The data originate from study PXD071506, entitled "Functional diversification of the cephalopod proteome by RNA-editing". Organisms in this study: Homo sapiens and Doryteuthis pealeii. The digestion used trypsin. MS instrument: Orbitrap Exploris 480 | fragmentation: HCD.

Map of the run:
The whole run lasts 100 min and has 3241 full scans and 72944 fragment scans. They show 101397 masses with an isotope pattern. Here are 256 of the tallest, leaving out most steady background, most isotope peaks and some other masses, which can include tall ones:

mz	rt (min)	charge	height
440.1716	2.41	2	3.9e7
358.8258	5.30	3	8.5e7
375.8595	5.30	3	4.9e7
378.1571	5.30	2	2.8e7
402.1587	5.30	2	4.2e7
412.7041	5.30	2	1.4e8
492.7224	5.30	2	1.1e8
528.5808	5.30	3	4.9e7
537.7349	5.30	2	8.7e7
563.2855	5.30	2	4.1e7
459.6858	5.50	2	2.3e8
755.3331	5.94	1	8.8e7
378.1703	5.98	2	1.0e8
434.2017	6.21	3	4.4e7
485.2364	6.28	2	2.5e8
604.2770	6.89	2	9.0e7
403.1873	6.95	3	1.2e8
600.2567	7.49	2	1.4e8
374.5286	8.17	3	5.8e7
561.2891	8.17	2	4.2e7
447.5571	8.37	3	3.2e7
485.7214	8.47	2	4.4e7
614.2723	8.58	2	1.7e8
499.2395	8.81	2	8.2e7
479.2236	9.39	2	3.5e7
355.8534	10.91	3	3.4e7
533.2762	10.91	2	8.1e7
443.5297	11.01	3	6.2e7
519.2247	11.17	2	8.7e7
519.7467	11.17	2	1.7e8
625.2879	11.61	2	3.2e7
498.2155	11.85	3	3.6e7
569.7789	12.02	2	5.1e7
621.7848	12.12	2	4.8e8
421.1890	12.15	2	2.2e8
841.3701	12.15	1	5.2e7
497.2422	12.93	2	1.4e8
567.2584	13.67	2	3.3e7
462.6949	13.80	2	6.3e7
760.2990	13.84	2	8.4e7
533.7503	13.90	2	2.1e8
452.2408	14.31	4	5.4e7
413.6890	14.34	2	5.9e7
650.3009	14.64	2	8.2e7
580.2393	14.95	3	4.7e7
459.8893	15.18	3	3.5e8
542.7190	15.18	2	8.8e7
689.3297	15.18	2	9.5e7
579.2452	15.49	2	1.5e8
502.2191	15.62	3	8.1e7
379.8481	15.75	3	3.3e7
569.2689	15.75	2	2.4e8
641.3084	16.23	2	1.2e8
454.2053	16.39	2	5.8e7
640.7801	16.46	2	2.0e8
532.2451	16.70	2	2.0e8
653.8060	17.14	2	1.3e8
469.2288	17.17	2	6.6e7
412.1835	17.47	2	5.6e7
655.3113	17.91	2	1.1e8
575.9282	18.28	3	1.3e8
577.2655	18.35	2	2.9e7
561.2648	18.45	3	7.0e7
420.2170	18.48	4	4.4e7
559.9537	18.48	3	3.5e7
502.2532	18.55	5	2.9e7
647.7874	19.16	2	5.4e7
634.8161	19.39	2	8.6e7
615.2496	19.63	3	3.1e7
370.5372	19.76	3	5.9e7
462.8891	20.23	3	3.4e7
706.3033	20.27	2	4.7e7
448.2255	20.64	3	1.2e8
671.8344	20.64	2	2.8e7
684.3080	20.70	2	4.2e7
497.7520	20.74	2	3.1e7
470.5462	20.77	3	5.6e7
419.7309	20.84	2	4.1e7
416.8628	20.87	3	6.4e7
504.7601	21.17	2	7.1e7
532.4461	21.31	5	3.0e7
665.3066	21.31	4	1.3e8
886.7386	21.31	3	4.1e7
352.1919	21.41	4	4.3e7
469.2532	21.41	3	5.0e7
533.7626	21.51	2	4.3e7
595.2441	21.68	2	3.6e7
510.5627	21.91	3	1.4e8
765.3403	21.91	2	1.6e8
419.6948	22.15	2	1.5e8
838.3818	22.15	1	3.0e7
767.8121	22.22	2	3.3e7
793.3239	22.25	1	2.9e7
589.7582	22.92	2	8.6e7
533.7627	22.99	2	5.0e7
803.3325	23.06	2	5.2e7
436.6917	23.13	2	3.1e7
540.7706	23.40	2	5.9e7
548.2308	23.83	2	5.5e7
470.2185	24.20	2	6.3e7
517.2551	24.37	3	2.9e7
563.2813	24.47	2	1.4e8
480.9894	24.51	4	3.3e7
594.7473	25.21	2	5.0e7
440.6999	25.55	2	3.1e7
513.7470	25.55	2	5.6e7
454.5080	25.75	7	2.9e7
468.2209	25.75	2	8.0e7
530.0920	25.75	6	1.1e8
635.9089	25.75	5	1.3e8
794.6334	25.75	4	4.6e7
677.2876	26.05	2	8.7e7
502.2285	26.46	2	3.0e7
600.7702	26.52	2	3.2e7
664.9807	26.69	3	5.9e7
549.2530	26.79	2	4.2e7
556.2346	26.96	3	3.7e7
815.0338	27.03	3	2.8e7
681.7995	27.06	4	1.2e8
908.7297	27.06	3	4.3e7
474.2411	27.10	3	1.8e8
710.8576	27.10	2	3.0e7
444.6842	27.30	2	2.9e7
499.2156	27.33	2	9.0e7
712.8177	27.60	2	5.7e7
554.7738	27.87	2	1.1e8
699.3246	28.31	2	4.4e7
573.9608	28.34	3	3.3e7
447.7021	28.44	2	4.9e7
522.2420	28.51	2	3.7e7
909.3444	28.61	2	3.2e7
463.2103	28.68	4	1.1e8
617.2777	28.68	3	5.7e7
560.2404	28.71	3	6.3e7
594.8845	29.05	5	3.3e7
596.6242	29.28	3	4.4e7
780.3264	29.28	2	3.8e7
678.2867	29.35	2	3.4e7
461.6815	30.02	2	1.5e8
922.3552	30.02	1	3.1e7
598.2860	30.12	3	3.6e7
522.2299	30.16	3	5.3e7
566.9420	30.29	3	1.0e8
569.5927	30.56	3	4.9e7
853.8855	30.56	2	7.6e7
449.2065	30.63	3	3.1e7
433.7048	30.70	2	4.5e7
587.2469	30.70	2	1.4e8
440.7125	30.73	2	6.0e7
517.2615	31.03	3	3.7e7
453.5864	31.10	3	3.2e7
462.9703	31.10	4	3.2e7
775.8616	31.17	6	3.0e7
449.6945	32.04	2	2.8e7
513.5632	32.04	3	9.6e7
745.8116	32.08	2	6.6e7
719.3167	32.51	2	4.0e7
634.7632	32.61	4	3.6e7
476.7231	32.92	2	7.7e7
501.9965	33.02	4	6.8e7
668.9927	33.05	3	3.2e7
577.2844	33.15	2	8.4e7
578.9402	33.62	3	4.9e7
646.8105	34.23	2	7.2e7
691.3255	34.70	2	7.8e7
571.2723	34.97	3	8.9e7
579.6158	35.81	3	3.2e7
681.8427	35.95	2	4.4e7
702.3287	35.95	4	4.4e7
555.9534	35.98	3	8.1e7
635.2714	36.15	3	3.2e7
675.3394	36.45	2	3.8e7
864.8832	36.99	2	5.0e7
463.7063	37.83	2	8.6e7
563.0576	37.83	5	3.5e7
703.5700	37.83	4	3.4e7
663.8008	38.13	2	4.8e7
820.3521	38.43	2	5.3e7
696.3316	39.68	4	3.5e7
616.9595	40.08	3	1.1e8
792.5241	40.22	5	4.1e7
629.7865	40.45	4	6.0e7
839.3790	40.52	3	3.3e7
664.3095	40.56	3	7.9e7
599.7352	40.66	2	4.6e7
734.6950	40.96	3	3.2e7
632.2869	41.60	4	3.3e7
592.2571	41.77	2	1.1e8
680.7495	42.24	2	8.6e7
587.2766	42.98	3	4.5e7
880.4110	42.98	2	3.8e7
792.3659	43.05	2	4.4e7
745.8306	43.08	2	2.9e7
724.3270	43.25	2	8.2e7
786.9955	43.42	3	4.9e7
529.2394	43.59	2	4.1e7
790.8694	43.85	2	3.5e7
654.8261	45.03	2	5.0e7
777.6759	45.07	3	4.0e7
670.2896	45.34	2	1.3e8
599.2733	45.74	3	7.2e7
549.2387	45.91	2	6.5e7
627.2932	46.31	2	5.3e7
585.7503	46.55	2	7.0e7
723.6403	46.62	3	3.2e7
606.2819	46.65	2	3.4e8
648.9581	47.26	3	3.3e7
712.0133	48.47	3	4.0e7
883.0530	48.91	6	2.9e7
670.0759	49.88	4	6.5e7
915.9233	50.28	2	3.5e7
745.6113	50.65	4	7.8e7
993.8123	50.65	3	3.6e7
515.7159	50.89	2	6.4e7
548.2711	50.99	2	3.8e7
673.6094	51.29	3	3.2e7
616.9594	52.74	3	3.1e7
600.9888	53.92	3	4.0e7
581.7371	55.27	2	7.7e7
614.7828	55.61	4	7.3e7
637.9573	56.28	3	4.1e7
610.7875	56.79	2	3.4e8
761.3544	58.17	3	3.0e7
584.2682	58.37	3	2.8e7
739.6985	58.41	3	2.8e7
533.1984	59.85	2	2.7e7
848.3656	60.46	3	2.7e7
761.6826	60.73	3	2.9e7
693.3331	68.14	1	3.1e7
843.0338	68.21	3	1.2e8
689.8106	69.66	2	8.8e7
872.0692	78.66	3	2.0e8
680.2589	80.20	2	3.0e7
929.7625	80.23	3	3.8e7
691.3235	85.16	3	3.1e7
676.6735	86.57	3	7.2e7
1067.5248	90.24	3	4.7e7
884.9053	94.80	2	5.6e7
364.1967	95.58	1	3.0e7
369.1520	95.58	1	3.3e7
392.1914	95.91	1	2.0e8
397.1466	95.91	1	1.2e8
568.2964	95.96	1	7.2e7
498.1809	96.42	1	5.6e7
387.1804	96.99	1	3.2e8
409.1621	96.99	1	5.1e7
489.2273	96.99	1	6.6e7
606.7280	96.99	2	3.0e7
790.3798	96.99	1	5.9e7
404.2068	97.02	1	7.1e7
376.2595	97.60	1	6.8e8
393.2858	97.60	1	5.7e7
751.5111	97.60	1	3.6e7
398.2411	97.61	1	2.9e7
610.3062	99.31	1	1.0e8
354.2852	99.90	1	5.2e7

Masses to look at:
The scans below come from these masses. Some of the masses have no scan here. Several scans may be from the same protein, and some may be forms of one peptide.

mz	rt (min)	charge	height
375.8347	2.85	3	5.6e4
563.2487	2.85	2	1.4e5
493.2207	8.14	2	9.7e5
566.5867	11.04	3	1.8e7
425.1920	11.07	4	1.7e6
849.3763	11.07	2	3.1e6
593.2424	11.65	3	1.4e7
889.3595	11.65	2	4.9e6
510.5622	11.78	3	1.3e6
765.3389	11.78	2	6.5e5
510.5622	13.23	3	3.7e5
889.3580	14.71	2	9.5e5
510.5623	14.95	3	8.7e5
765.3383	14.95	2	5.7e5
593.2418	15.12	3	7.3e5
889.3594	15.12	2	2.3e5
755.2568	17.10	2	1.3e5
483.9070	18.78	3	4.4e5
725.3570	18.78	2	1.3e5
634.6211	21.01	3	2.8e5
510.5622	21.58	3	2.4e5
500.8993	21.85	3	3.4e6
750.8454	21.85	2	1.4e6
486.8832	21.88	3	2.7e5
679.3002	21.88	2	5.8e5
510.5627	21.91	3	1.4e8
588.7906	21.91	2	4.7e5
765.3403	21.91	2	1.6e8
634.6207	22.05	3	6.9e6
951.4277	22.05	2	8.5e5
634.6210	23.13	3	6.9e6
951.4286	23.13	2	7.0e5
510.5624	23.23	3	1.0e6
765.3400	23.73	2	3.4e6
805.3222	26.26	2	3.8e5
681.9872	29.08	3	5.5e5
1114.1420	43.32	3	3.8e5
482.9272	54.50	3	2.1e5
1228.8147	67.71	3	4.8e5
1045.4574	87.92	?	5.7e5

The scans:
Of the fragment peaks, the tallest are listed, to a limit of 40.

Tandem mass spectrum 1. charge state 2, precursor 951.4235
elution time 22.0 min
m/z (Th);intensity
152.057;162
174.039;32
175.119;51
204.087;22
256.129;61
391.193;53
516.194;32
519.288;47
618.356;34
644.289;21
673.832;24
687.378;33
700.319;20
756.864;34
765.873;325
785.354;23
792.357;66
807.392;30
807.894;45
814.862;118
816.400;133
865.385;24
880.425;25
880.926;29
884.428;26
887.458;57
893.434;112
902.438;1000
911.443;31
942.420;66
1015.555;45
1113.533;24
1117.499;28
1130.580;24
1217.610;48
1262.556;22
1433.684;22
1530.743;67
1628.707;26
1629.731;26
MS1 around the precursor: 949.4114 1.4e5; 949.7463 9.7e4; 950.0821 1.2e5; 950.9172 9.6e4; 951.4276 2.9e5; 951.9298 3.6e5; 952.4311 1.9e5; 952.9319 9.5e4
Fragment ions:
175.119: y1
256.129: b3-H2O
391.193: y3
516.194: internal PSESD
519.288: y4
618.356: y5
644.289: internal PSESDK
673.832: y12-H3PO4^2
687.378: y6-H3PO4
765.873: y14-H3PO4^2
785.354: y6
814.862: y14^2
816.400: y15-H3PO4^2
865.385: y15^2
887.458: y8-H3PO4
902.438: parent-H3PO4^2
942.420: parent-H2O^2
1015.555: y9-H3PO4
1113.533: y9
1117.499: b11
1130.580: y10-H3PO4
1217.610: y11-H3PO4
1433.684: y13-H3PO4
1530.743: y14-H3PO4
1628.707: y14
Leading candidate: ATTPSESDKAES(ph)VKSER
Chance of being right: 99%

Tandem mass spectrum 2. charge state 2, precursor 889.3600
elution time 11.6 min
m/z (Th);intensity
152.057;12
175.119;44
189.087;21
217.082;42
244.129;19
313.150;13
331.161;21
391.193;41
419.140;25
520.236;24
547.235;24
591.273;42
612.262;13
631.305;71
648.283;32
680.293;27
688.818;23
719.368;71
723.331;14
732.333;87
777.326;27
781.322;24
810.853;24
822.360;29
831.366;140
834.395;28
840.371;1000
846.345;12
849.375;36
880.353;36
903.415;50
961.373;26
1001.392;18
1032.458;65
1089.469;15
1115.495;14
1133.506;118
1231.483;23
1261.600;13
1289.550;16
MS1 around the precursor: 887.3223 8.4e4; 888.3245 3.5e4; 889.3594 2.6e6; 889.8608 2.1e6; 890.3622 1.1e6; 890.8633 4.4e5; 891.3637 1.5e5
Fragment ions:
175.119: y1
189.087: a2
217.082: b2
244.129: internal DK
313.150: internal SDK-H2O
331.161: internal SDK
391.193: y3
419.140: b4
520.236: y4
547.235: b5
591.273: y5
631.305: y11-H3PO4^2
648.283: b6
680.293: y11^2
688.818: y12-H3PO4^2
719.368: y6
732.333: y13-H3PO4^2
777.326: b7
781.322: y13^2
834.395: y7
840.371: parent-H3PO4^2
846.345: b8-H3PO4
880.353: parent-H2O^2
903.415: y8-H3PO4
961.373: b9-H3PO4
1001.392: y8
1032.458: y9-H3PO4
1089.469: b10-H3PO4
1133.506: y10-H3PO4
1231.483: y10
1261.600: y11-H3PO4
1289.550: b12-H3PO4
Leading candidate: SESDKTES(ph)DKAESER
Chance of being right: 99%

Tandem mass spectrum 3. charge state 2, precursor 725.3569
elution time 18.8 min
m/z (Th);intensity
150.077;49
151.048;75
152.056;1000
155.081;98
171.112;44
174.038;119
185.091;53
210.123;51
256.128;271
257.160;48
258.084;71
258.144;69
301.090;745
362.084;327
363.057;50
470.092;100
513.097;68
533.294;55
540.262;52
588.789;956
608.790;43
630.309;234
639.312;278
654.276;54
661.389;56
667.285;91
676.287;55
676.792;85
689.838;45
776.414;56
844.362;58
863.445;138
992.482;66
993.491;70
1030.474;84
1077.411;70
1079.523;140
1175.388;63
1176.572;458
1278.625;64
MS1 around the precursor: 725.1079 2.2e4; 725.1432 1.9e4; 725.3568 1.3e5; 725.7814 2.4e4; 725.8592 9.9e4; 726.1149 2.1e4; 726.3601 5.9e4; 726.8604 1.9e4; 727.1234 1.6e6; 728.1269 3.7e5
Relative to scan 1, this peptide measures about 452.13 Da lighter. Moved by the same mass, divided by the ion's charge: scan 1's y9 to 661.389 (y6 here), y14 to 1176.572 (y11 here), y14^2 to 588.789 (y11^2 here), y15^2 to 639.312 (y12^2 here).
Fragment ions:
155.081: b2-H2O
185.091: internal PS
256.128: b3-H2O
533.294: y5
540.262: y10^2
588.789: y11^2
630.309: y12-H2O^2
639.312: y12^2
661.389: y6
689.838: y13^2
776.414: y7
863.445: y8
992.482: y9
993.491: y9 iso1
1079.523: y10
1176.572: y11
Leading candidate: ATTPSESDKAESVK
Chance of being right: 99%

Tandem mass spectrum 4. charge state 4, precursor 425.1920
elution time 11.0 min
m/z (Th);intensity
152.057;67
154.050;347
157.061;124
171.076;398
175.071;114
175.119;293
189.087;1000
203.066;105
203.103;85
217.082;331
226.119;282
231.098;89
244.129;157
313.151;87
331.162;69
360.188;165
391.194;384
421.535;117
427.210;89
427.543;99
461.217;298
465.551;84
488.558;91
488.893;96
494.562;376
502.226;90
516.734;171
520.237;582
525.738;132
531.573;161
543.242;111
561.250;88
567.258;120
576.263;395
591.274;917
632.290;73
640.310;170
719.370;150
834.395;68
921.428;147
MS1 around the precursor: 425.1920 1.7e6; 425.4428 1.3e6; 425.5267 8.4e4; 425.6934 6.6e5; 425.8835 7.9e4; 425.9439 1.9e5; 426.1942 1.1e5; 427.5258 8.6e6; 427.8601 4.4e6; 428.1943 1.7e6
Relative to scan 2, the neutral mass is about 79.97 Da lighter. Shared peaks include that scan's b2, y1, y3, y4, y5, y6 and y7. Moved by the same mass, divided by the ion's charge: scan 2's y8 to 921.428, y11^2 to 640.310.
Fragment ions:
175.071: internal SD-CO
175.119: y1
189.087: a2
203.066: internal SD
203.103: internal TE-CO
217.082: b2
231.098: internal TE
244.129: internal DK
313.151: internal SDK-H2O
331.162: internal SDK
360.188: y6^2
391.194: y3
427.210: y11^3
427.543: y11^3 iso1
461.217: y8^2
465.551: y12^3
494.562: y13^3
502.226: y4-H2O
516.734: y9-H2O^2
520.237: y4
525.738: y9^2
567.258: y10-H2O^2
576.263: y10^2
591.274: y5
640.310: y11^2
719.370: y6
834.395: y7
921.428: y8
Leading candidate: SESDKTESDKAESER
Chance of being right: 99%

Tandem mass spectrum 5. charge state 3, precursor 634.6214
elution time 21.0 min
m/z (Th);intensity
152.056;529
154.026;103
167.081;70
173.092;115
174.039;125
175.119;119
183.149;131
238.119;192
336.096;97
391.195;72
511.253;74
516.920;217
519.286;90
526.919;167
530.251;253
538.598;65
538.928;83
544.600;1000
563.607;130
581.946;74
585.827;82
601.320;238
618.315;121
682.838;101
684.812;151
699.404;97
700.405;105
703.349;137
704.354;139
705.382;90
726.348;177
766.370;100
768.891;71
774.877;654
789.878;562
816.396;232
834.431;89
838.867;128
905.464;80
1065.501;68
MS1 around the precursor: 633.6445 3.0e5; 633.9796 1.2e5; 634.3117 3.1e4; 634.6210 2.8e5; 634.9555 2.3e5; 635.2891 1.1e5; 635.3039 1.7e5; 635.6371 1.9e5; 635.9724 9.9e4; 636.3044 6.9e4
Same neutral mass as scan 1, at another charge. A modification may sit on another residue here, which would move the fragments between the two sites. The peaks in common include scan 1's y1, y3 and y4.
Fragment ions:
173.092: b2
175.119: y1
336.096: b3-H2O
391.195: y3
516.920: y14^3
519.286: y4
601.320: y5-NH3
618.315: y11^2
682.838: y12^2
705.382: y6
726.348: y13^2
766.370: y14-NH3^2
774.877: y14^2
816.396: y15-H3PO4^2
834.431: y7
905.464: y8
Leading candidate: ATT(ph)PSESDKAESVKSER
Chance of being right: 99%

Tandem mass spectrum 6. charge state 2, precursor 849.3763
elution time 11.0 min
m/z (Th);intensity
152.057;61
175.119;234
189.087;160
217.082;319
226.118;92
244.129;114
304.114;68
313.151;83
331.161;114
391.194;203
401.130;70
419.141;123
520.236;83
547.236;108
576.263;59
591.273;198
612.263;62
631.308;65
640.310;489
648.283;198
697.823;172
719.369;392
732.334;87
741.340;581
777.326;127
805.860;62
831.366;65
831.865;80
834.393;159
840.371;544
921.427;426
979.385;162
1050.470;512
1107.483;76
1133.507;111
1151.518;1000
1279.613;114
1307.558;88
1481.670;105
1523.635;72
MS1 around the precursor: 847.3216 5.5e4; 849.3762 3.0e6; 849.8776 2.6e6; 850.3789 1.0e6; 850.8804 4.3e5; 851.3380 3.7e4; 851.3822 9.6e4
The same neutral mass as scan 4, in a different charge state and at about the same time. Recurring here: scan 4's y3, y4, y5, y6, y7, y8, y10^2 and y11^2.
Fragment ions:
175.119: y1
189.087: a2
217.082: b2
244.129: internal DK
304.114: b3
313.151: internal SDK-H2O
331.161: internal SDK
391.194: y3
401.130: b4-H2O
419.141: b4
520.236: y4
547.236: b5
576.263: y10^2
591.273: y5
631.308: y11-H2O^2
640.310: y11^2
648.283: b6
697.823: y12^2
719.369: y6
732.334: y13-H2O^2
741.340: y13^2
777.326: b7
805.860: y14^2
834.393: y7
840.371: parent-H2O^2
921.427: y8
979.385: b9
1050.470: y9
1107.483: b10
1133.507: y10-H2O
1151.518: y10
1279.613: y11
1307.558: b12
1481.670: y13
1523.635: b14
Leading candidate: SESDKTESDKAESER
Chance of being right: 99%

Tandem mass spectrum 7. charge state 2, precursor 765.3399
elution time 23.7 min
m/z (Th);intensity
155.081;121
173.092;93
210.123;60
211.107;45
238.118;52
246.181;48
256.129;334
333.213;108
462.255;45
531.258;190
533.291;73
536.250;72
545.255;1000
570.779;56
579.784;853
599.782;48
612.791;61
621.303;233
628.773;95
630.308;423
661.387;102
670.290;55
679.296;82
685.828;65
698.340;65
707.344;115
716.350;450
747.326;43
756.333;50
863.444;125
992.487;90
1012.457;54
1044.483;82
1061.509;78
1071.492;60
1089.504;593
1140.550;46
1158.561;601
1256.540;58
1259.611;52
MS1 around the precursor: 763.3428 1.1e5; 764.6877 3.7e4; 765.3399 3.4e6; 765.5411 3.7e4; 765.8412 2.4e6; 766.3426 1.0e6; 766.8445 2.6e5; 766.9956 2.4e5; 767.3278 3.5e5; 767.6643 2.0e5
Relative to scan 3, this peptide measures about 79.97 Da heavier. Shared peaks include that scan's y5, y6, y8 and y9. Shifted by that mass, divided by the ion's charge: scan 3's y11 to 1256.540, y11^2 to 628.773, y12^2 to 679.296.
Fragment ions:
155.081: b2-H2O
173.092: b2
246.181: y2
256.129: b3-H2O
333.213: y3
462.255: y4
531.258: y10-H3PO4^2
533.291: y5
579.784: y11-H3PO4^2
628.773: y11^2
630.308: y12-H3PO4^2
661.387: y6
670.290: y12-H2O^2
679.296: y12^2
716.350: parent-H3PO4^2
756.333: parent-H2O^2
863.444: y8
992.487: y9
1061.509: y10-H3PO4
1158.561: y11-H3PO4
1256.540: y11
1259.611: y12-H3PO4
Leading candidate: ATTPS(ph)ESDKAESVK
Chance of being right: 99%

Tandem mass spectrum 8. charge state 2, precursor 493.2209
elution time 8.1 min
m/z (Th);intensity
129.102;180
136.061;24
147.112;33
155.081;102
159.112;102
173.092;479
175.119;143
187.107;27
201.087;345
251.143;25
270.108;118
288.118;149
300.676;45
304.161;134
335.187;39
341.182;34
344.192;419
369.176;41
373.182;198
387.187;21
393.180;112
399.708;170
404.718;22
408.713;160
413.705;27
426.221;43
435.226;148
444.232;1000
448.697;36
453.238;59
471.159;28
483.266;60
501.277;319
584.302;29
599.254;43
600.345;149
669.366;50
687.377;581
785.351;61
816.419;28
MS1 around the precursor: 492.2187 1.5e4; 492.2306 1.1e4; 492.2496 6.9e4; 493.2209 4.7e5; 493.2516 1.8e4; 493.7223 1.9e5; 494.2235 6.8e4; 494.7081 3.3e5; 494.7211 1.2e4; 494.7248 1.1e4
Fragment ions:
159.112: internal SV-CO
173.092: a2
175.119: y1
187.107: internal SV
201.087: b2
251.143: y4-H3PO4^2
270.108: b3-H2O
288.118: b3
300.676: y5-H3PO4^2
304.161: y2
344.192: y6-H3PO4^2
369.176: b4-H2O
373.182: y3-H3PO4
387.187: b4
393.180: y6^2
408.713: y7-H3PO4^2
444.232: parent-H3PO4^2
448.697: y7-H2O^2
471.159: y3
501.277: y4-H3PO4
584.302: b6-H3PO4
599.254: y4
600.345: y5-H3PO4
687.377: y6-H3PO4
785.351: y6
816.419: y7-H3PO4
Leading candidate: AESVKS(ph)ER
Chance of being right: 99%

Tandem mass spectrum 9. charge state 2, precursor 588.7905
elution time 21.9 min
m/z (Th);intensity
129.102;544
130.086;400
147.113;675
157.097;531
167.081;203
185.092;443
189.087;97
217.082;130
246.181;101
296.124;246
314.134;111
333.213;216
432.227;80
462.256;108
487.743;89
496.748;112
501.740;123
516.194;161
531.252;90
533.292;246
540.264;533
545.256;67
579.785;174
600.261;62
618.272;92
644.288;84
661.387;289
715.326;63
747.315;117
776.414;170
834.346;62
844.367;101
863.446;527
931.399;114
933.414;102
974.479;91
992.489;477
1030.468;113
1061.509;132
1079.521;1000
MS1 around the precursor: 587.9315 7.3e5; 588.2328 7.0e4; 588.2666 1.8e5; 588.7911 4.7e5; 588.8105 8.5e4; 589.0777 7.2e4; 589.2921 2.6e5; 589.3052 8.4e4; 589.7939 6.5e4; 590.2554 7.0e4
Relative to scan 3, this peptide measures about 273.13 Da lighter. Shared peaks include that scan's y5, y6, y7, y8, y9, y10 and y10^2.
Fragment ions:
129.102: y1-H2O
130.086: y1-NH3
147.113: y1
157.097: a2
167.081: b2-H2O
185.092: b2
189.087: internal SE-CO
217.082: internal SE
246.181: y2
296.124: b3-H2O
314.134: b3
333.213: y3
432.227: y8^2
462.256: y4
487.743: y9-H2O^2
496.748: y9^2
516.194: b5
533.292: y5
540.264: y10^2
579.785: parent-H2O^2
644.288: b6
661.387: y6
715.326: b7
776.414: y7
844.367: b8
863.446: y8
931.399: b9
974.479: y9-H2O
992.489: y9
1030.468: b10
1061.509: y10-H2O
1079.521: y10
Leading candidate: PSESDKAESVK
Chance of being right: 99%

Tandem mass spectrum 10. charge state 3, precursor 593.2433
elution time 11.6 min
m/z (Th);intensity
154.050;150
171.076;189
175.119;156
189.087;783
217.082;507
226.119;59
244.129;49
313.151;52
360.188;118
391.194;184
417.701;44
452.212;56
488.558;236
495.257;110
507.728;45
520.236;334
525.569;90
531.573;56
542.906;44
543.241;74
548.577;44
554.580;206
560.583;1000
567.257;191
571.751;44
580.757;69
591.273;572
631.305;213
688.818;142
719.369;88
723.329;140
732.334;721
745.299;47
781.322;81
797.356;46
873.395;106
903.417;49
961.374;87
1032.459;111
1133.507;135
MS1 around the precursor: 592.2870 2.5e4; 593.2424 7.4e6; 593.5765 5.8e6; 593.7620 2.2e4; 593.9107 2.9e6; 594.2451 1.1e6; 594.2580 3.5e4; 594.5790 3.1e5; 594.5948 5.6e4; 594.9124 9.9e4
Same neutral mass as scan 2, at another charge and at about the same time. The peaks in common include that scan's b2, y1, y3, y4, y5, y6 and y13^2.
Fragment ions:
175.119: y1
189.087: a2
217.082: b2
244.129: internal DK
360.188: y6^2
391.194: y3
417.701: y7^2
452.212: y8-H3PO4^2
520.236: y4
560.583: parent-H3PO4^3
567.257: y10-H3PO4^2
580.757: b11-H3PO4^2
591.273: y5
631.305: y11-H3PO4^2
688.818: y12-H3PO4^2
719.369: y6
732.334: y13-H3PO4^2
781.322: y13^2
903.417: y8-H3PO4
961.374: b9-H3PO4
1032.459: y9-H3PO4
1133.507: y10-H3PO4
Leading candidate: SESDKTES(ph)DKAESER
Chance of being right: 99%

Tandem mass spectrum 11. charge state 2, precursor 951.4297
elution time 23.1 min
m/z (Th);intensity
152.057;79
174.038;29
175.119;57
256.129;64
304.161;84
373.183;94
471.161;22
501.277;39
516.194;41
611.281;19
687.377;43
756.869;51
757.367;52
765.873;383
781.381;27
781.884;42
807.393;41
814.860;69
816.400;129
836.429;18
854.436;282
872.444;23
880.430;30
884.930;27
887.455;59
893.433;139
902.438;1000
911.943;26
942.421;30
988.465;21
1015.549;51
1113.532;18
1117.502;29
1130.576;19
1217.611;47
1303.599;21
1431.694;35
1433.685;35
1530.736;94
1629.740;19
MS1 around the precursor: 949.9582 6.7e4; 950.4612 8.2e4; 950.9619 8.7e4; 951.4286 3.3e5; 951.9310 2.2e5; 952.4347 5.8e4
Same precursor as scan 1. A modification may sit on another residue here, which would move the fragments between the two sites. Shared peaks include scan 1's b11, y1, y9 and y14^2.
Fragment ions:
175.119: y1
256.129: b3-H2O
304.161: y2
373.183: y3-H3PO4
471.161: y3
501.277: y4-H3PO4
516.194: internal PSESD
687.377: y6-H3PO4
765.873: y14-H3PO4^2
814.860: y14^2
816.400: y15-H3PO4^2
887.455: y8-H3PO4
902.438: parent-H3PO4^2
942.421: parent-H2O^2
988.465: b10
1015.549: y9-H3PO4
1113.532: y9
1117.502: b11
1130.576: y10-H3PO4
1217.611: y11-H3PO4
1303.599: b13
1431.694: b14
1433.685: y13-H3PO4
1530.736: y14-H3PO4
Leading candidate: ATTPSESDKAESVKS(ph)ER
Chance of being right: 99%

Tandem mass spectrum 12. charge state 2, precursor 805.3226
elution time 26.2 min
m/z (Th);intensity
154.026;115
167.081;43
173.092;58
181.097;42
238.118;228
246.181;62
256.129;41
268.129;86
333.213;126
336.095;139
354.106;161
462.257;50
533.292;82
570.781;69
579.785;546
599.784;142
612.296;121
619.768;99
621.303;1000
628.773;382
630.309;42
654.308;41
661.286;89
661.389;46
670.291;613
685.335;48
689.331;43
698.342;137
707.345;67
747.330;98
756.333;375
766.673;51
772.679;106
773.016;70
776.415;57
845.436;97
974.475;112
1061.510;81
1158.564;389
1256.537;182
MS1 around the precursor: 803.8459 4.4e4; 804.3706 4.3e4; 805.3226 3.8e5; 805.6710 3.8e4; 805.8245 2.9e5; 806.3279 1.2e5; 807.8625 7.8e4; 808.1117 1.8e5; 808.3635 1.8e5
Relative to scan 7, the neutral mass is about 79.97 Da heavier. The peaks in common include scan 7's b2, y2, y3, y4, y5, y6, y11 and y11^2.
Fragment ions:
173.092: b2
246.181: y2
256.129: b3-H3PO4
333.213: y3
336.095: b3-H2O
354.106: b3
462.257: y4
533.292: y5
579.785: y11-H3PO4^2
619.768: y11-H2O^2
628.773: y11^2
661.389: y6
670.291: y12-H3PO4^2
756.333: parent-H3PO4^2
776.415: y7
845.436: y8-H3PO4
974.475: y9-H3PO4
1061.510: y10-H3PO4
1158.564: y11-H3PO4
1256.537: y11
Leading candidate: ATT(ph)PSES(ph)DKAESVK
Chance of being right: 80%
Other possibilities: ATT(ph)PS(ph)ESDKAESVK, probability 20%

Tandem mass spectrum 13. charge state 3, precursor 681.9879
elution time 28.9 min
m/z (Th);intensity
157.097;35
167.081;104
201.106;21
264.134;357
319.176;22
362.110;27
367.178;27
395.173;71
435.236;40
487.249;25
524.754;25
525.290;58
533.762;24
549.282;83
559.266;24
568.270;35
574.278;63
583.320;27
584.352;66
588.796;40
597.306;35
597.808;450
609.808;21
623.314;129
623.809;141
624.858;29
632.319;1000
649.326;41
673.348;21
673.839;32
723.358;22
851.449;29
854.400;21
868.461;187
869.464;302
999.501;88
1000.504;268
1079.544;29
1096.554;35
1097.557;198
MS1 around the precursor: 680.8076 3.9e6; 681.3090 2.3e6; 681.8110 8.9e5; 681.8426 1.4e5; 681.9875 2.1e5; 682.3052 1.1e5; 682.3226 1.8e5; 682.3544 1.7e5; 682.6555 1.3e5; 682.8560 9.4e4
Fragment ions: none made
Leading candidate: no confident match

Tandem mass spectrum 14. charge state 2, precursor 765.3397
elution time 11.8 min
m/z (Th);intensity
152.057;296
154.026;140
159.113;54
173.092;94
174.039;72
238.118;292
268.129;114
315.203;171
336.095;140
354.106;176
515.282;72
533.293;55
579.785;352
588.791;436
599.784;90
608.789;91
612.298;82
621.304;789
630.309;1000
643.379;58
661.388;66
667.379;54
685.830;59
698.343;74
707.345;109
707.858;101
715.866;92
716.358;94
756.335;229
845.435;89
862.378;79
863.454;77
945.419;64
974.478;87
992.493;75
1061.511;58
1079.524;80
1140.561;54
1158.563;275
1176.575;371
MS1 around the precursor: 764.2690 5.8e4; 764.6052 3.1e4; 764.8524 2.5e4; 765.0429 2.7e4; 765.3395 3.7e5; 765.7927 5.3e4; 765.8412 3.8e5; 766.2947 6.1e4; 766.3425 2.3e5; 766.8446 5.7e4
The same precursor as scan 7, but 12 min earlier. A modification may sit on another residue here, which would move the fragments between the two sites. The peaks in common include that scan's b2, y5, y6, y8 and y9.
Fragment ions:
173.092: b2
315.203: y3-H2O
336.095: b3-H2O
354.106: b3
515.282: y5-H2O
533.293: y5
579.785: y11-H2O^2
588.791: y11^2
630.309: y12-H3PO4^2
643.379: y6-H2O
661.388: y6
716.358: parent-H3PO4^2
756.335: parent-H2O^2
845.435: y8-H2O
863.454: y8
974.478: y9-H2O
992.493: y9
1061.511: y10-H2O
1079.524: y10
1158.563: y11-H2O
1176.575: y11
Leading candidate: ATT(ph)PSESDKAESVK
Chance of being right: 99%

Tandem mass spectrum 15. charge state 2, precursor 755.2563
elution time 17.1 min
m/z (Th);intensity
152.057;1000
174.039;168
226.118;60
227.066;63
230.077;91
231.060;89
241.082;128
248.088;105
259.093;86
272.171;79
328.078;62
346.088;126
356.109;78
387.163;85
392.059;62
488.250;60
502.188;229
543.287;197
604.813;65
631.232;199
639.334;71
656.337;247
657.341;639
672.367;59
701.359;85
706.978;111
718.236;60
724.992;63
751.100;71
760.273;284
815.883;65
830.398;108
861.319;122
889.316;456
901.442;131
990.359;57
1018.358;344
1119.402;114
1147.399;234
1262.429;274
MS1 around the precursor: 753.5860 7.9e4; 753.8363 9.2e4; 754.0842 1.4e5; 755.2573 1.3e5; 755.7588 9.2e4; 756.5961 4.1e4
Fragment ions:
230.077: y2-H2O
231.060: y2-NH3
248.088: y2
346.088: y3-NH3
387.163: b3
502.188: b4
631.232: b5
760.273: b6
861.319: a7
889.316: b7
990.359: a8
1018.358: b8
1119.402: a9
1147.399: b9
1262.429: b10
Leading candidate: RDDDEEEEEDND
Chance of being right: 99%

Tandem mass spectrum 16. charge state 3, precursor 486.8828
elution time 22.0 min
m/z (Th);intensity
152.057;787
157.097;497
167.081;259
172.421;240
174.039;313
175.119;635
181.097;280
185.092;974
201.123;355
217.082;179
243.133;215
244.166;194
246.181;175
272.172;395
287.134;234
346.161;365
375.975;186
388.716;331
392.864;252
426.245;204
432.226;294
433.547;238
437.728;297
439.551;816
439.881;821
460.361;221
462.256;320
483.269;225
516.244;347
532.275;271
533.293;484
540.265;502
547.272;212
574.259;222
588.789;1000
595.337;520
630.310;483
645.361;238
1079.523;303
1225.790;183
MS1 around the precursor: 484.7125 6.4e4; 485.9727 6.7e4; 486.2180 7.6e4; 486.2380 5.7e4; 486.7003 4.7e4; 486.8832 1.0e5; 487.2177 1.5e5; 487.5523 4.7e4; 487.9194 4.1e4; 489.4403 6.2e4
Against scan 14, the neutral mass is about 71.04 Da lighter. The peaks in common include scan 14's y5, y10 and y11^2.
Fragment ions:
185.092: b2-H3PO4
246.181: y2
392.864: y11^3
432.226: y8^2
462.256: y4
533.293: y5
540.265: y10^2
588.789: y11^2
630.310: y12-H3PO4^2
1079.523: y10
Leading candidate: TT(ph)PSESDKAESVK
Chance of being right: 90%
Other possibilities: T(ph)TPSESDKAESVK, probability 5%

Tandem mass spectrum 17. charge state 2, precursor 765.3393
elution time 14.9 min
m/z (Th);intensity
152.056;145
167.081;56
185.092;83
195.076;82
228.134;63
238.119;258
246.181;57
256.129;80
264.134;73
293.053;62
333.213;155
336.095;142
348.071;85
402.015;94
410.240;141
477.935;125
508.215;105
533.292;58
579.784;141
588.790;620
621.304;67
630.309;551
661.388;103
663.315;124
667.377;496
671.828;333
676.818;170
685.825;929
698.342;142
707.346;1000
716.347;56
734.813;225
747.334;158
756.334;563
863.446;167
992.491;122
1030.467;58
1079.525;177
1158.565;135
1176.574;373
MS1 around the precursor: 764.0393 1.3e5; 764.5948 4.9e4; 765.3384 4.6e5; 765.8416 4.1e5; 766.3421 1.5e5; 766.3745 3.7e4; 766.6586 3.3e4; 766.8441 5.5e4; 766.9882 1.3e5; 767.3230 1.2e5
The same precursor as scan 14, but 3 min later. Shared peaks include that scan's y5, y6, y8, y9, y10, y11 and y11^2.
Fragment ions:
167.081: internal PS-H2O
185.092: internal PS
246.181: y2
256.129: b3-H3PO4
333.213: y3
336.095: b3-H2O
533.292: y5
579.784: y11-H2O^2
588.790: y11^2
630.309: y12-H3PO4^2
661.388: y6
716.347: parent-H3PO4^2
756.334: parent-H2O^2
863.446: y8
992.491: y9
1079.525: y10
1158.565: y11-H2O
1176.574: y11
Leading candidate: ATT(ph)PSESDKAESVK
Chance of being right: 98%

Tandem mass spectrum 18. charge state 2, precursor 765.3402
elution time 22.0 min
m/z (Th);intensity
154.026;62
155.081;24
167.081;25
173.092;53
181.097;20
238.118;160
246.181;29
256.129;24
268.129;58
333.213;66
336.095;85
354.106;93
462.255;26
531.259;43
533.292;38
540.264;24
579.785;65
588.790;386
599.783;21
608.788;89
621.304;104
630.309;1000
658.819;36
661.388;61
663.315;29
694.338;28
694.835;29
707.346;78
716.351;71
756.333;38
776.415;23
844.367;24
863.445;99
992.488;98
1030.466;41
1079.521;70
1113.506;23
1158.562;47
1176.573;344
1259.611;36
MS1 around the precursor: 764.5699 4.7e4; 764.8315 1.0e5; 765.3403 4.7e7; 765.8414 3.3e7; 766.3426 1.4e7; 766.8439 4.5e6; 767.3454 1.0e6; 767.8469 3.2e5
Same precursor as scan 7, but 2 min earlier. A modification may sit on another residue here, which would move the fragments between the two sites. Recurring here: scan 7's b2, y2, y3, y4, y5, y6, y8 and y9.
Fragment ions:
155.081: b2-H2O
173.092: b2
246.181: y2
256.129: b3-H3PO4
333.213: y3
336.095: b3-H2O
354.106: b3
462.255: y4
531.259: y10-H2O^2
533.292: y5
540.264: y10^2
579.785: y11-H2O^2
588.790: y11^2
630.309: y12-H3PO4^2
661.388: y6
716.351: parent-H3PO4^2
756.333: parent-H2O^2
776.415: y7
863.445: y8
992.488: y9
1079.521: y10
1158.562: y11-H2O
1176.573: y11
1259.611: y12-H3PO4
Leading candidate: ATT(ph)PSESDKAESVK
Chance of being right: 99%

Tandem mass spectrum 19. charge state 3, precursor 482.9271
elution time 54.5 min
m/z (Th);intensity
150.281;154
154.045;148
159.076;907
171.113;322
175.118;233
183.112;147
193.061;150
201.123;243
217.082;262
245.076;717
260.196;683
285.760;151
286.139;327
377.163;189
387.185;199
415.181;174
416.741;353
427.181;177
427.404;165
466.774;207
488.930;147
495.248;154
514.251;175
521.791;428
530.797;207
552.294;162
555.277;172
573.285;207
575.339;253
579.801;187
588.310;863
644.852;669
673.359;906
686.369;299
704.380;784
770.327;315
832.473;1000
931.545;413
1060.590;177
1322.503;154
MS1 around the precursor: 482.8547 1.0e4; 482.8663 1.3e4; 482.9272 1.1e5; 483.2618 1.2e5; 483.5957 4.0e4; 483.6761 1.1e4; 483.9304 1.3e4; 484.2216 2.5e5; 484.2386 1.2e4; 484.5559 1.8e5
Fragment ions:
159.076: b2
171.113: internal GL
217.082: internal ES
245.076: internal DE
260.196: y2
286.139: internal GLD
387.185: b4
415.181: internal GLDE
416.741: y7^2
521.791: y9-H2O^2
530.797: y9^2
575.339: y5
579.801: y10-NH3^2
588.310: y10^2
644.852: y11^2
673.359: y12^2
686.369: y6-H2O
704.380: y6
832.473: y7
931.545: y8
1060.590: y9
Leading candidate: TGLDEVKEESVLK
Chance of being right: 99%

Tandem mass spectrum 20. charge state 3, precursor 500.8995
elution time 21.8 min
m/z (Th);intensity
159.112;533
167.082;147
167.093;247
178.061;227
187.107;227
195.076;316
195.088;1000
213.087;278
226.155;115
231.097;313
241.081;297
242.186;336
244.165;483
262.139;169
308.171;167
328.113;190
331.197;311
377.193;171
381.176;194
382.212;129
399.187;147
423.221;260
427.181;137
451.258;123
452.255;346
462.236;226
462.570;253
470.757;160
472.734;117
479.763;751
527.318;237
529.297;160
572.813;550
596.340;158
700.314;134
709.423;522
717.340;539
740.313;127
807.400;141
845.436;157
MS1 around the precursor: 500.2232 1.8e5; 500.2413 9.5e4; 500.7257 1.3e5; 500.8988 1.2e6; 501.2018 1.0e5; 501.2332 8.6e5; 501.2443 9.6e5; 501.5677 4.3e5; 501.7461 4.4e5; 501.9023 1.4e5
Fragment ions:
187.107: y3-NH3^2
231.097: a2
241.081: b2-H2O
262.139: y2
328.113: b3-H2O
423.221: y7-H3PO4^2
427.181: b7^2
479.763: y8-H3PO4^2
529.297: y9-H3PO4^2
572.813: y10-H3PO4^2
717.340: y6-H3PO4
845.436: y7-H3PO4
Leading candidate: EESVLKS(ph)EEKDK
Chance of being right: 99%

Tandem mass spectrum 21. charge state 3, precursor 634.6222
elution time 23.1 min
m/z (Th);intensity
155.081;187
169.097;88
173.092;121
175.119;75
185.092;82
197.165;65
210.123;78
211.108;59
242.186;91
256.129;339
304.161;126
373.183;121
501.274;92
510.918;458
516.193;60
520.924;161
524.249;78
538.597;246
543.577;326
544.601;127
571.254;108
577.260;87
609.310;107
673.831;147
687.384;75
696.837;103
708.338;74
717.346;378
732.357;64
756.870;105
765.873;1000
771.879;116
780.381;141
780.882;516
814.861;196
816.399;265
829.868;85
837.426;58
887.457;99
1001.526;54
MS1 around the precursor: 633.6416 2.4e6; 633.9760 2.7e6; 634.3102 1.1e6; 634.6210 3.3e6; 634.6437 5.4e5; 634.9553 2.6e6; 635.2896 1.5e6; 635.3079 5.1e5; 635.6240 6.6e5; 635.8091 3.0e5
The same neutral mass as scan 11, in a different charge state and at about the same time. The peaks in common include scan 11's y1, y2 and y14^2.
Fragment ions:
155.081: b2-H2O
173.092: b2
175.119: y1
185.092: internal PS
256.129: b3-H2O
304.161: y2
373.183: y3-H3PO4
501.274: y4-H3PO4
516.193: internal PSESD
543.577: y14^3
577.260: y15^3
609.310: y11-H3PO4^2
673.831: y12-H3PO4^2
687.384: y6-H3PO4
717.346: y13-H3PO4^2
765.873: y14-H3PO4^2
814.861: y14^2
816.399: y15-H3PO4^2
887.457: y8-H3PO4
Leading candidate: ATTPSESDKAESVKS(ph)ER
Chance of being right: 98%

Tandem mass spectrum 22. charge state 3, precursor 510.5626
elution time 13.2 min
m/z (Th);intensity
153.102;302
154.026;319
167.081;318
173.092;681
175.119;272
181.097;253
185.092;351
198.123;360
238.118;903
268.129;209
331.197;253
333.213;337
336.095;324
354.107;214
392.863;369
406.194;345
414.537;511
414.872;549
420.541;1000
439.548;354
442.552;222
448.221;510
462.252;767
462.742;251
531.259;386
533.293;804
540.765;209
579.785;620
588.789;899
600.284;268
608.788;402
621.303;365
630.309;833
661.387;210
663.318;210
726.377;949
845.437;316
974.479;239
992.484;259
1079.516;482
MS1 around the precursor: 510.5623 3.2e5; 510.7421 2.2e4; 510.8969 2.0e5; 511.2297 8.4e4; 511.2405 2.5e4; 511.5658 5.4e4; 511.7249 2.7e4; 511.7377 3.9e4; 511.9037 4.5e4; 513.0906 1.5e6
The same neutral mass as scan 18, at another charge, but 9 min earlier. Recurring here: scan 18's b3, y3, y4, y5, y6, y9, y10 and y11^2.
Fragment ions:
167.081: internal PS-H2O
173.092: b2
185.092: internal PS
331.197: y6^2
333.213: y3
336.095: b3-H2O
354.107: b3
392.863: y11^3
462.252: y4
531.259: y10-H2O^2
533.293: y5
579.785: y11-H2O^2
588.789: y11^2
630.309: y12-H3PO4^2
661.387: y6
845.437: y8-H2O
974.479: y9-H2O
992.484: y9
1079.516: y10
Leading candidate: ATT(ph)PSESDKAESVK
Chance of being right: 50%
Other possibilities: ATTPS(ph)ESDKAESVK, probability 40%; ATTPSES(ph)DKAESVK, probability 5%

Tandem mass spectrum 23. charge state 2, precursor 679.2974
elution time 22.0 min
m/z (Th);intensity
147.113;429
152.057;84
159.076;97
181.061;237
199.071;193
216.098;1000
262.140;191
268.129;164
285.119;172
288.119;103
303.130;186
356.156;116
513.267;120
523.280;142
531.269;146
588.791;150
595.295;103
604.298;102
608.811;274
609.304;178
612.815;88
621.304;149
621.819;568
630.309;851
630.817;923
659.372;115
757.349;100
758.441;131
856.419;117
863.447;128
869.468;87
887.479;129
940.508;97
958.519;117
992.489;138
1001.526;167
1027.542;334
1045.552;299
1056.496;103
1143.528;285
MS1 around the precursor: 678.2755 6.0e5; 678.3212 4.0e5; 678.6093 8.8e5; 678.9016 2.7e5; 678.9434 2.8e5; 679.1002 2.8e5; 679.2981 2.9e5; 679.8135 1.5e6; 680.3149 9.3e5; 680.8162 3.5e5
Against scan 17, this peptide measures about 172.08 Da lighter. The peaks in common include scan 17's y8, y9 and y11^2.
Fragment ions:
147.113: y1
268.129: b3-H3PO4
288.119: internal AES
531.269: y10-H2O^2
588.791: y11^2
630.309: parent-H3PO4^2
863.447: y8
992.489: y9
Leading candidate: T(ph)PSESDKAESVK
Chance of being right: 75%

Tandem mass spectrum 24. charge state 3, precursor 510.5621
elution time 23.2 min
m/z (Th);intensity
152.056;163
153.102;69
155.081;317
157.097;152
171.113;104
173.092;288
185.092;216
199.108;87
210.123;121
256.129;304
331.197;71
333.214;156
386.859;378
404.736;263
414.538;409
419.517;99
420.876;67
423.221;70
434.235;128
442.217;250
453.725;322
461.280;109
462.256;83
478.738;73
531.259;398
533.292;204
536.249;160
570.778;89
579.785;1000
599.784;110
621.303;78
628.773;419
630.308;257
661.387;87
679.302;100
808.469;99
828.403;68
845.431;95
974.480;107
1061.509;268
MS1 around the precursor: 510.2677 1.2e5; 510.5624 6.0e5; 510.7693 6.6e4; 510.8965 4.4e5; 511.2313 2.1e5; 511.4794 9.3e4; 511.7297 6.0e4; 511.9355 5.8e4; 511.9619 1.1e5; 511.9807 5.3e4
Same neutral mass as scan 14, in a different charge state, but 11 min later. A modification may sit on another residue here, which would move the fragments between the two sites. Recurring here: that scan's b2, y5 and y6.
Fragment ions:
155.081: b2-H2O
157.097: internal PS-CO
171.113: internal TP-CO
173.092: b2
185.092: internal PS
199.108: internal TP
256.129: b3-H2O
331.197: y6^2
333.214: y3
419.517: y11^3
423.221: y8-H3PO4^2
462.256: y4
531.259: y10-H3PO4^2
533.292: y5
579.785: y11-H3PO4^2
628.773: y11^2
630.308: y12-H3PO4^2
661.387: y6
679.302: y12^2
845.431: y8-H3PO4
974.480: y9-H3PO4
1061.509: y10-H3PO4
Leading candidate: ATTPSES(ph)DKAESVK
Chance of being right: 98%

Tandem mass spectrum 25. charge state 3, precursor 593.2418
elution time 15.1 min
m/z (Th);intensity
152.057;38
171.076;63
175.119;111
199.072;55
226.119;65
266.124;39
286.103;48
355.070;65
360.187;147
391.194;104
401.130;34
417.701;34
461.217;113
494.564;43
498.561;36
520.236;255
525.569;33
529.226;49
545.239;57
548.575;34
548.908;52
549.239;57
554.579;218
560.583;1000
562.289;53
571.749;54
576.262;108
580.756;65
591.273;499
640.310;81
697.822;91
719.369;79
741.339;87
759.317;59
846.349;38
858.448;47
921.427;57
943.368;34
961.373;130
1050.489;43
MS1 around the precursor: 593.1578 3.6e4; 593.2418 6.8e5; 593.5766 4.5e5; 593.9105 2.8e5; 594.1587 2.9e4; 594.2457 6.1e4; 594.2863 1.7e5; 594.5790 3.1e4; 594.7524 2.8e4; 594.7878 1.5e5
Same neutral mass as scan 2, at another charge, but 3 min later. A modification may sit on another residue here, which would move the fragments between the two sites. The peaks in common include scan 2's y1, y3, y4, y5 and y6.
Fragment ions:
175.119: y1
199.072: b2-H3PO4
286.103: b3-H3PO4
360.187: y6^2
391.194: y3
401.130: b4-H3PO4
417.701: y7^2
461.217: y8^2
494.564: y13^3
520.236: y4
529.226: b5-H3PO4
545.239: b10-H3PO4^2
560.583: parent-H3PO4^3
576.262: y10^2
580.756: b11-H3PO4^2
591.273: y5
640.310: y11^2
697.822: y12^2
719.369: y6
741.339: y13^2
759.317: b7-H3PO4
846.349: b8-H3PO4
921.427: y8
961.373: b9-H3PO4
Leading candidate: S(ph)ESDKTESDKAESER
Chance of being right: 98%

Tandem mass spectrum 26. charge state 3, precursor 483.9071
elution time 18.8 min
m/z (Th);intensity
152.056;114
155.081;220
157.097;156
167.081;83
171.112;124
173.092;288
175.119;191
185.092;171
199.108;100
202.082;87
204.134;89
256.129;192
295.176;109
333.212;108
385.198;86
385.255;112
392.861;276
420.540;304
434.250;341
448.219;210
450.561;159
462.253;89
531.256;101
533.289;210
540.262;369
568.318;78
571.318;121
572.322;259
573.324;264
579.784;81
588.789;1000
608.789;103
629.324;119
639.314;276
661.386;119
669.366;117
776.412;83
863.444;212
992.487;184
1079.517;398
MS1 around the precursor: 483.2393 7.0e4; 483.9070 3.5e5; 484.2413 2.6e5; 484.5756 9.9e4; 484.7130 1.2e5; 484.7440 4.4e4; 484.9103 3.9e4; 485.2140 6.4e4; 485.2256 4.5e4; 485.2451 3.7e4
The same neutral mass as scan 3, in a different charge state and at about the same time. Shared peaks include that scan's y6, y7, y8, y9, y10, y10^2, y11^2 and y12^2.
Fragment ions:
155.081: b2-H2O
157.097: internal PS-CO
167.081: internal PS-H2O
171.112: internal TP-CO
173.092: b2
185.092: internal PS
199.108: internal TP
256.129: b3-H2O
333.212: y3
392.861: y11^3
462.253: y4
531.256: y10-H2O^2
533.289: y5
540.262: y10^2
579.784: y11-H2O^2
588.789: y11^2
639.314: y12^2
661.386: y6
776.412: y7
863.444: y8
992.487: y9
1079.517: y10
Leading candidate: ATTPSESDKAESVK
Chance of being right: 99%

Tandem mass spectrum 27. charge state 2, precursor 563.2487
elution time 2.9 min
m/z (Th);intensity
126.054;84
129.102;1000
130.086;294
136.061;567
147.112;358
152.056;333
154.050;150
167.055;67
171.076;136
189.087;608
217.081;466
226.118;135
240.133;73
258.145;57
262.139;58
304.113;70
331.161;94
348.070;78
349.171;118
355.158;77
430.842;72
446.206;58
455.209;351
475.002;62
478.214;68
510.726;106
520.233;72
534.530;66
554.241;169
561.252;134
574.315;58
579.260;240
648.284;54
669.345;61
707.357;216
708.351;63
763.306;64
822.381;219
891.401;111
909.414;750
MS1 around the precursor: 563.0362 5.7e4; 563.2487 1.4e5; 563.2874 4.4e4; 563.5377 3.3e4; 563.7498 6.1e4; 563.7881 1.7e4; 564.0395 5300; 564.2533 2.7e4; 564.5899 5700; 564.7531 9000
Relative to scan 6, this peptide measures about 572.26 Da lighter. Shared peaks include that scan's b2, b3 and b6. Shifted by that mass: scan 6's y6 to 147.112 (y1 here), y7 to 262.139 (y2 here), y8 to 349.171 (y3 here), y9 to 478.214 (y4 here), y10 to 579.260 (y5 here).
Fragment ions:
129.102: y1-H2O
130.086: y1-NH3
147.112: y1
189.087: a2
217.081: b2
262.139: y2
304.113: b3
331.161: y3-H2O
349.171: y3
446.206: y8-H2O^2
455.209: y8^2
478.214: y4
510.726: y9-H2O^2
554.241: parent-H2O^2
561.252: y5-H2O
579.260: y5
648.284: b6
707.357: y6
822.381: y7
891.401: y8-H2O
909.414: y8
Leading candidate: SESDKTESDK
Chance of being right: 99%

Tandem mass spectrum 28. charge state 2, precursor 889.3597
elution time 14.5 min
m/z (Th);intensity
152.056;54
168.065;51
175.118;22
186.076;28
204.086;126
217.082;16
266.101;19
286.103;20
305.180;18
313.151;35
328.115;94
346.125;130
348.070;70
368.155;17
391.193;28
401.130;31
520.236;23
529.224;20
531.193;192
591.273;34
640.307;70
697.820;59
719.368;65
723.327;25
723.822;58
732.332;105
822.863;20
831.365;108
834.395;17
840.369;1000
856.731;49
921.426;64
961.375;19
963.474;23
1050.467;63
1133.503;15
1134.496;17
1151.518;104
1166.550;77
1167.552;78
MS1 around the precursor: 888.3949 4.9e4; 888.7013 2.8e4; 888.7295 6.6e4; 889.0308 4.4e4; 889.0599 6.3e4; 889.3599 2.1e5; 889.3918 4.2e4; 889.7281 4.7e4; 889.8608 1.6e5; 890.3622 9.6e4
The same precursor as scan 2, but 3 min later. A modification may sit on another residue here, which would move the fragments between the two sites. The peaks in common include that scan's b2, y1, y3, y4, y5, y6 and y7.
Fragment ions:
175.118: y1
217.082: b2
286.103: b3-H3PO4
328.115: internal ESE-H2O
346.125: internal ESE
391.193: y3
401.130: b4-H3PO4
520.236: y4
529.224: b5-H3PO4
591.273: y5
640.307: y11^2
697.820: y12^2
719.368: y6
732.332: y13-H3PO4^2
834.395: y7
840.369: parent-H3PO4^2
921.426: y8
961.375: b9-H3PO4
1050.467: y9
1133.503: y10-H2O
1134.496: y10-NH3
1151.518: y10
Leading candidate: SES(ph)DKTESDKAESER
Chance of being right: 99%

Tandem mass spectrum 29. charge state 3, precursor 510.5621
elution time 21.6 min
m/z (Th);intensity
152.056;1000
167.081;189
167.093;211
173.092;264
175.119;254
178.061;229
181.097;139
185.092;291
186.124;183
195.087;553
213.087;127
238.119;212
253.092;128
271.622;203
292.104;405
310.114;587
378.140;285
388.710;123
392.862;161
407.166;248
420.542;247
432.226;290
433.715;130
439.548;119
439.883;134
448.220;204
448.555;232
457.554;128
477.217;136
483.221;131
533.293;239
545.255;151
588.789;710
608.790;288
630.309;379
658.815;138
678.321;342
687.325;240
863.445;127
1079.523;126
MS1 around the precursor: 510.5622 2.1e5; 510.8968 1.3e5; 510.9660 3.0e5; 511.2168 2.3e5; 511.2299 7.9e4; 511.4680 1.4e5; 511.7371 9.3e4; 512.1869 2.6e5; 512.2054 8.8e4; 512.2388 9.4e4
Same neutral mass as scan 14, in a different charge state, but 10 min later. Recurring here: that scan's b2, y5, y8, y10 and y11^2.
Fragment ions:
173.092: b2
388.710: y7^2
392.862: y11^3
432.226: y8^2
533.293: y5
588.789: y11^2
630.309: y12-H3PO4^2
863.445: y8
1079.523: y10
Leading candidate: ATT(ph)PSESDKAESVK
Chance of being right: 90%

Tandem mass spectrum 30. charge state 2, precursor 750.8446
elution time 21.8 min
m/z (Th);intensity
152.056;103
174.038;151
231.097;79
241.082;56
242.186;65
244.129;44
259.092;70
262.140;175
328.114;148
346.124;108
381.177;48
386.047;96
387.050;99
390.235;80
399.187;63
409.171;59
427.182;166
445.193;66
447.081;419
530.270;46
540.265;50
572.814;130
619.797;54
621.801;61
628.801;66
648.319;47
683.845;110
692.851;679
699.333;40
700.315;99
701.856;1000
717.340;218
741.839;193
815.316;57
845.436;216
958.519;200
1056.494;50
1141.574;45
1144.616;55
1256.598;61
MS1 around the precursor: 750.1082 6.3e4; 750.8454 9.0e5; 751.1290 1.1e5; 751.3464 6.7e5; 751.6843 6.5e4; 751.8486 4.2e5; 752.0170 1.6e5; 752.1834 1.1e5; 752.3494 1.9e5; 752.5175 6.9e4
Fragment ions:
231.097: a2
241.082: b2-H2O
242.186: internal LK
244.129: y2-H2O
259.092: b2
262.140: y2
328.114: b3-H2O
346.124: b3
390.235: y3
445.193: b4
540.265: b5-H2O
572.814: y10-H3PO4^2
621.801: y10^2
628.801: b11-H3PO4^2
648.319: y5
701.856: parent-H3PO4^2
717.340: y6-H3PO4
741.839: parent-H2O^2
815.316: y6
845.436: y7-H3PO4
958.519: y8-H3PO4
1056.494: y8
1141.574: b10-H3PO4
1144.616: y10-H3PO4
1256.598: b11-H3PO4
Leading candidate: EESVLKS(ph)EEKDK
Chance of being right: 99%

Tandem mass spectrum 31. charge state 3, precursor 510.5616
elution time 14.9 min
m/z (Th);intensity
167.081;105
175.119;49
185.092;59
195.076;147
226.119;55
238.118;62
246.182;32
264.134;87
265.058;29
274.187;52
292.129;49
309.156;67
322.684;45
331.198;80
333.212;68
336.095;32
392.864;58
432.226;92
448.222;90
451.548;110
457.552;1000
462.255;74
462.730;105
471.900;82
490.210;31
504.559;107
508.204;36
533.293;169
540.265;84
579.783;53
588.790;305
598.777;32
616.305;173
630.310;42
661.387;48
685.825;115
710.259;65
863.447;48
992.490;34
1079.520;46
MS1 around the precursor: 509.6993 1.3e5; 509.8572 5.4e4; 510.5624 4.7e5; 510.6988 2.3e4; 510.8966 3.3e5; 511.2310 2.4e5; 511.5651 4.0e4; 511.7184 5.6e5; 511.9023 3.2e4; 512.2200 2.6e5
Same neutral mass as scan 17, in a different charge state and at about the same time. Recurring here: that scan's y2, y3, y5, y6, y8, y9, y10 and y11^2.
Fragment ions:
246.182: y2
322.684: y6-NH3^2
331.198: y6^2
333.212: y3
336.095: b3-H2O
392.864: y11^3
432.226: y8^2
462.255: y4
504.559: parent-H2O^3
533.293: y5
540.265: y10^2
579.783: y11-H2O^2
588.790: y11^2
630.310: y12-H3PO4^2
661.387: y6
863.447: y8
992.490: y9
1079.520: y10
Leading candidate: ATT(ph)PSESDKAESVK
Chance of being right: 95%

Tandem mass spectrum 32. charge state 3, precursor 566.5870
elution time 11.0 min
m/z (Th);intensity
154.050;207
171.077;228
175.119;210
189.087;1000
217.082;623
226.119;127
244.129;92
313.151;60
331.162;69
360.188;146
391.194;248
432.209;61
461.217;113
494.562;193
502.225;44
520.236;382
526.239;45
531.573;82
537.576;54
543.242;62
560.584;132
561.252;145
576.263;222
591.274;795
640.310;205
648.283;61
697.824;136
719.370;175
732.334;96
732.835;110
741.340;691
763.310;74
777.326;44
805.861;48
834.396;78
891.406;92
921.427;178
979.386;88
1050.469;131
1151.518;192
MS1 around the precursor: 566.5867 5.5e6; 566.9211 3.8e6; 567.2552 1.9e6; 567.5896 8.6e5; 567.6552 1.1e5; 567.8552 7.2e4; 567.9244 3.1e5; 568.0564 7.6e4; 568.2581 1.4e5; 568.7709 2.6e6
Same neutral mass as scan 4, at another charge and at about the same time. Recurring here: scan 4's y6, y6^2, y7, y8, y8^2, y10^2, y11^2 and y13^3.
Fragment ions:
175.119: y1
189.087: a2
217.082: b2
244.129: internal DK
313.151: internal SDK-H2O
331.162: internal SDK
360.188: y6^2
391.194: y3
432.209: internal SDKT
461.217: y8^2
494.562: y13^3
502.225: y4-H2O
520.236: y4
537.576: y14^3
560.584: parent-H2O^3
576.263: y10^2
591.274: y5
640.310: y11^2
648.283: b6
697.824: y12^2
719.370: y6
732.334: y13-H2O^2
732.835: y13-H2O^2 iso1
741.340: y13^2
777.326: b7
805.861: y14^2
834.396: y7
921.427: y8
979.386: b9
1050.469: y9
1151.518: y10
Leading candidate: SESDKTESDKAESER
Chance of being right: 99%

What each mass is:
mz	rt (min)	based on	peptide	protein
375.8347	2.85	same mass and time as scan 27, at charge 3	SESDKTESDK	NF220
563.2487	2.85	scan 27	SESDKTESDK	NF220
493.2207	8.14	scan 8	AESVKS(ph)ER	NF220
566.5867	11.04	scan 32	SESDKTESDKAESER	NF220
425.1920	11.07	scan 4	SESDKTESDKAESER	NF220
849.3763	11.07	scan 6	SESDKTESDKAESER	NF220
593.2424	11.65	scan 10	SESDKTES(ph)DKAESER	NF220
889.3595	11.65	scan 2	SESDKTES(ph)DKAESER	NF220
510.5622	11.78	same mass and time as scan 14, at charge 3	ATT(ph)PSESDKAESVK	NF220
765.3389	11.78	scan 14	ATT(ph)PSESDKAESVK	NF220
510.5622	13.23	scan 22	ATT(ph)PSESDKAESVK (site uncertain)	NF220
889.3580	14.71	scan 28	SES(ph)DKTESDKAESER	NF220
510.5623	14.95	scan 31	ATT(ph)PSESDKAESVK	NF220
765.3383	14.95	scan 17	ATT(ph)PSESDKAESVK	NF220
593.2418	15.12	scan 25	S(ph)ESDKTESDKAESER	NF220
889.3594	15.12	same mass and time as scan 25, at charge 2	S(ph)ESDKTESDKAESER	NF220
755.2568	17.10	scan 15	RDDDEEEEEDND	NF220
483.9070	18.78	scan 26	ATTPSESDKAESVK	NF220
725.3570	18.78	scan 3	ATTPSESDKAESVK	NF220
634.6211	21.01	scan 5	ATT(ph)PSESDKAESVKSER	NF220
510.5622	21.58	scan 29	ATT(ph)PSESDKAESVK	NF220
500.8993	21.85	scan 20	EESVLKS(ph)EEKDK	NF220
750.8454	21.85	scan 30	EESVLKS(ph)EEKDK	NF220
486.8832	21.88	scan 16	TT(ph)PSESDKAESVK (site uncertain)	NF220
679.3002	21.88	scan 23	T(ph)PSESDKAESVK (uncertain)	NF220, if the peptide is right
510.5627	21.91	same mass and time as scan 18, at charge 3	ATT(ph)PSESDKAESVK	NF220
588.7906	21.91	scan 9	PSESDKAESVK	NF220
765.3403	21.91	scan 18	ATT(ph)PSESDKAESVK	NF220
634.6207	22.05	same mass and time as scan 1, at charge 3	ATTPSESDKAES(ph)VKSER	NF220
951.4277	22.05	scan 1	ATTPSESDKAES(ph)VKSER	NF220
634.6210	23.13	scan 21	ATTPSESDKAESVKS(ph)ER	NF220
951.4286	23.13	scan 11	ATTPSESDKAESVKS(ph)ER	NF220
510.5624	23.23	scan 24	ATTPSES(ph)DKAESVK	NF220
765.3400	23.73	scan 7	ATTPS(ph)ESDKAESVK	NF220
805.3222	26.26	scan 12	ATT(ph)PSES(ph)DKAESVK (site uncertain)	NF220
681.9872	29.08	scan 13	unassigned	-
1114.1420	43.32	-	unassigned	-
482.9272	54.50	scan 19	TGLDEVKEESVLK	NF220
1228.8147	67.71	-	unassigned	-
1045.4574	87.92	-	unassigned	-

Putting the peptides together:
- Scans 1, 2, 3, 4, 5, 6, 7, 8, 9, 10, 11, 12, 14, 15, 16, 17, 18, 19, 20, 21, 22, 24, 25, 26, 27, 28, 29, 30, 31 and 32: 10 peptides of Neurofilament protein (NF220, Q25388, Doryteuthis pealeii). These scans cover residues 544-562, 566-577, 596-610 and 616-632 of its 1200 residues. Scan 23 may belong here too.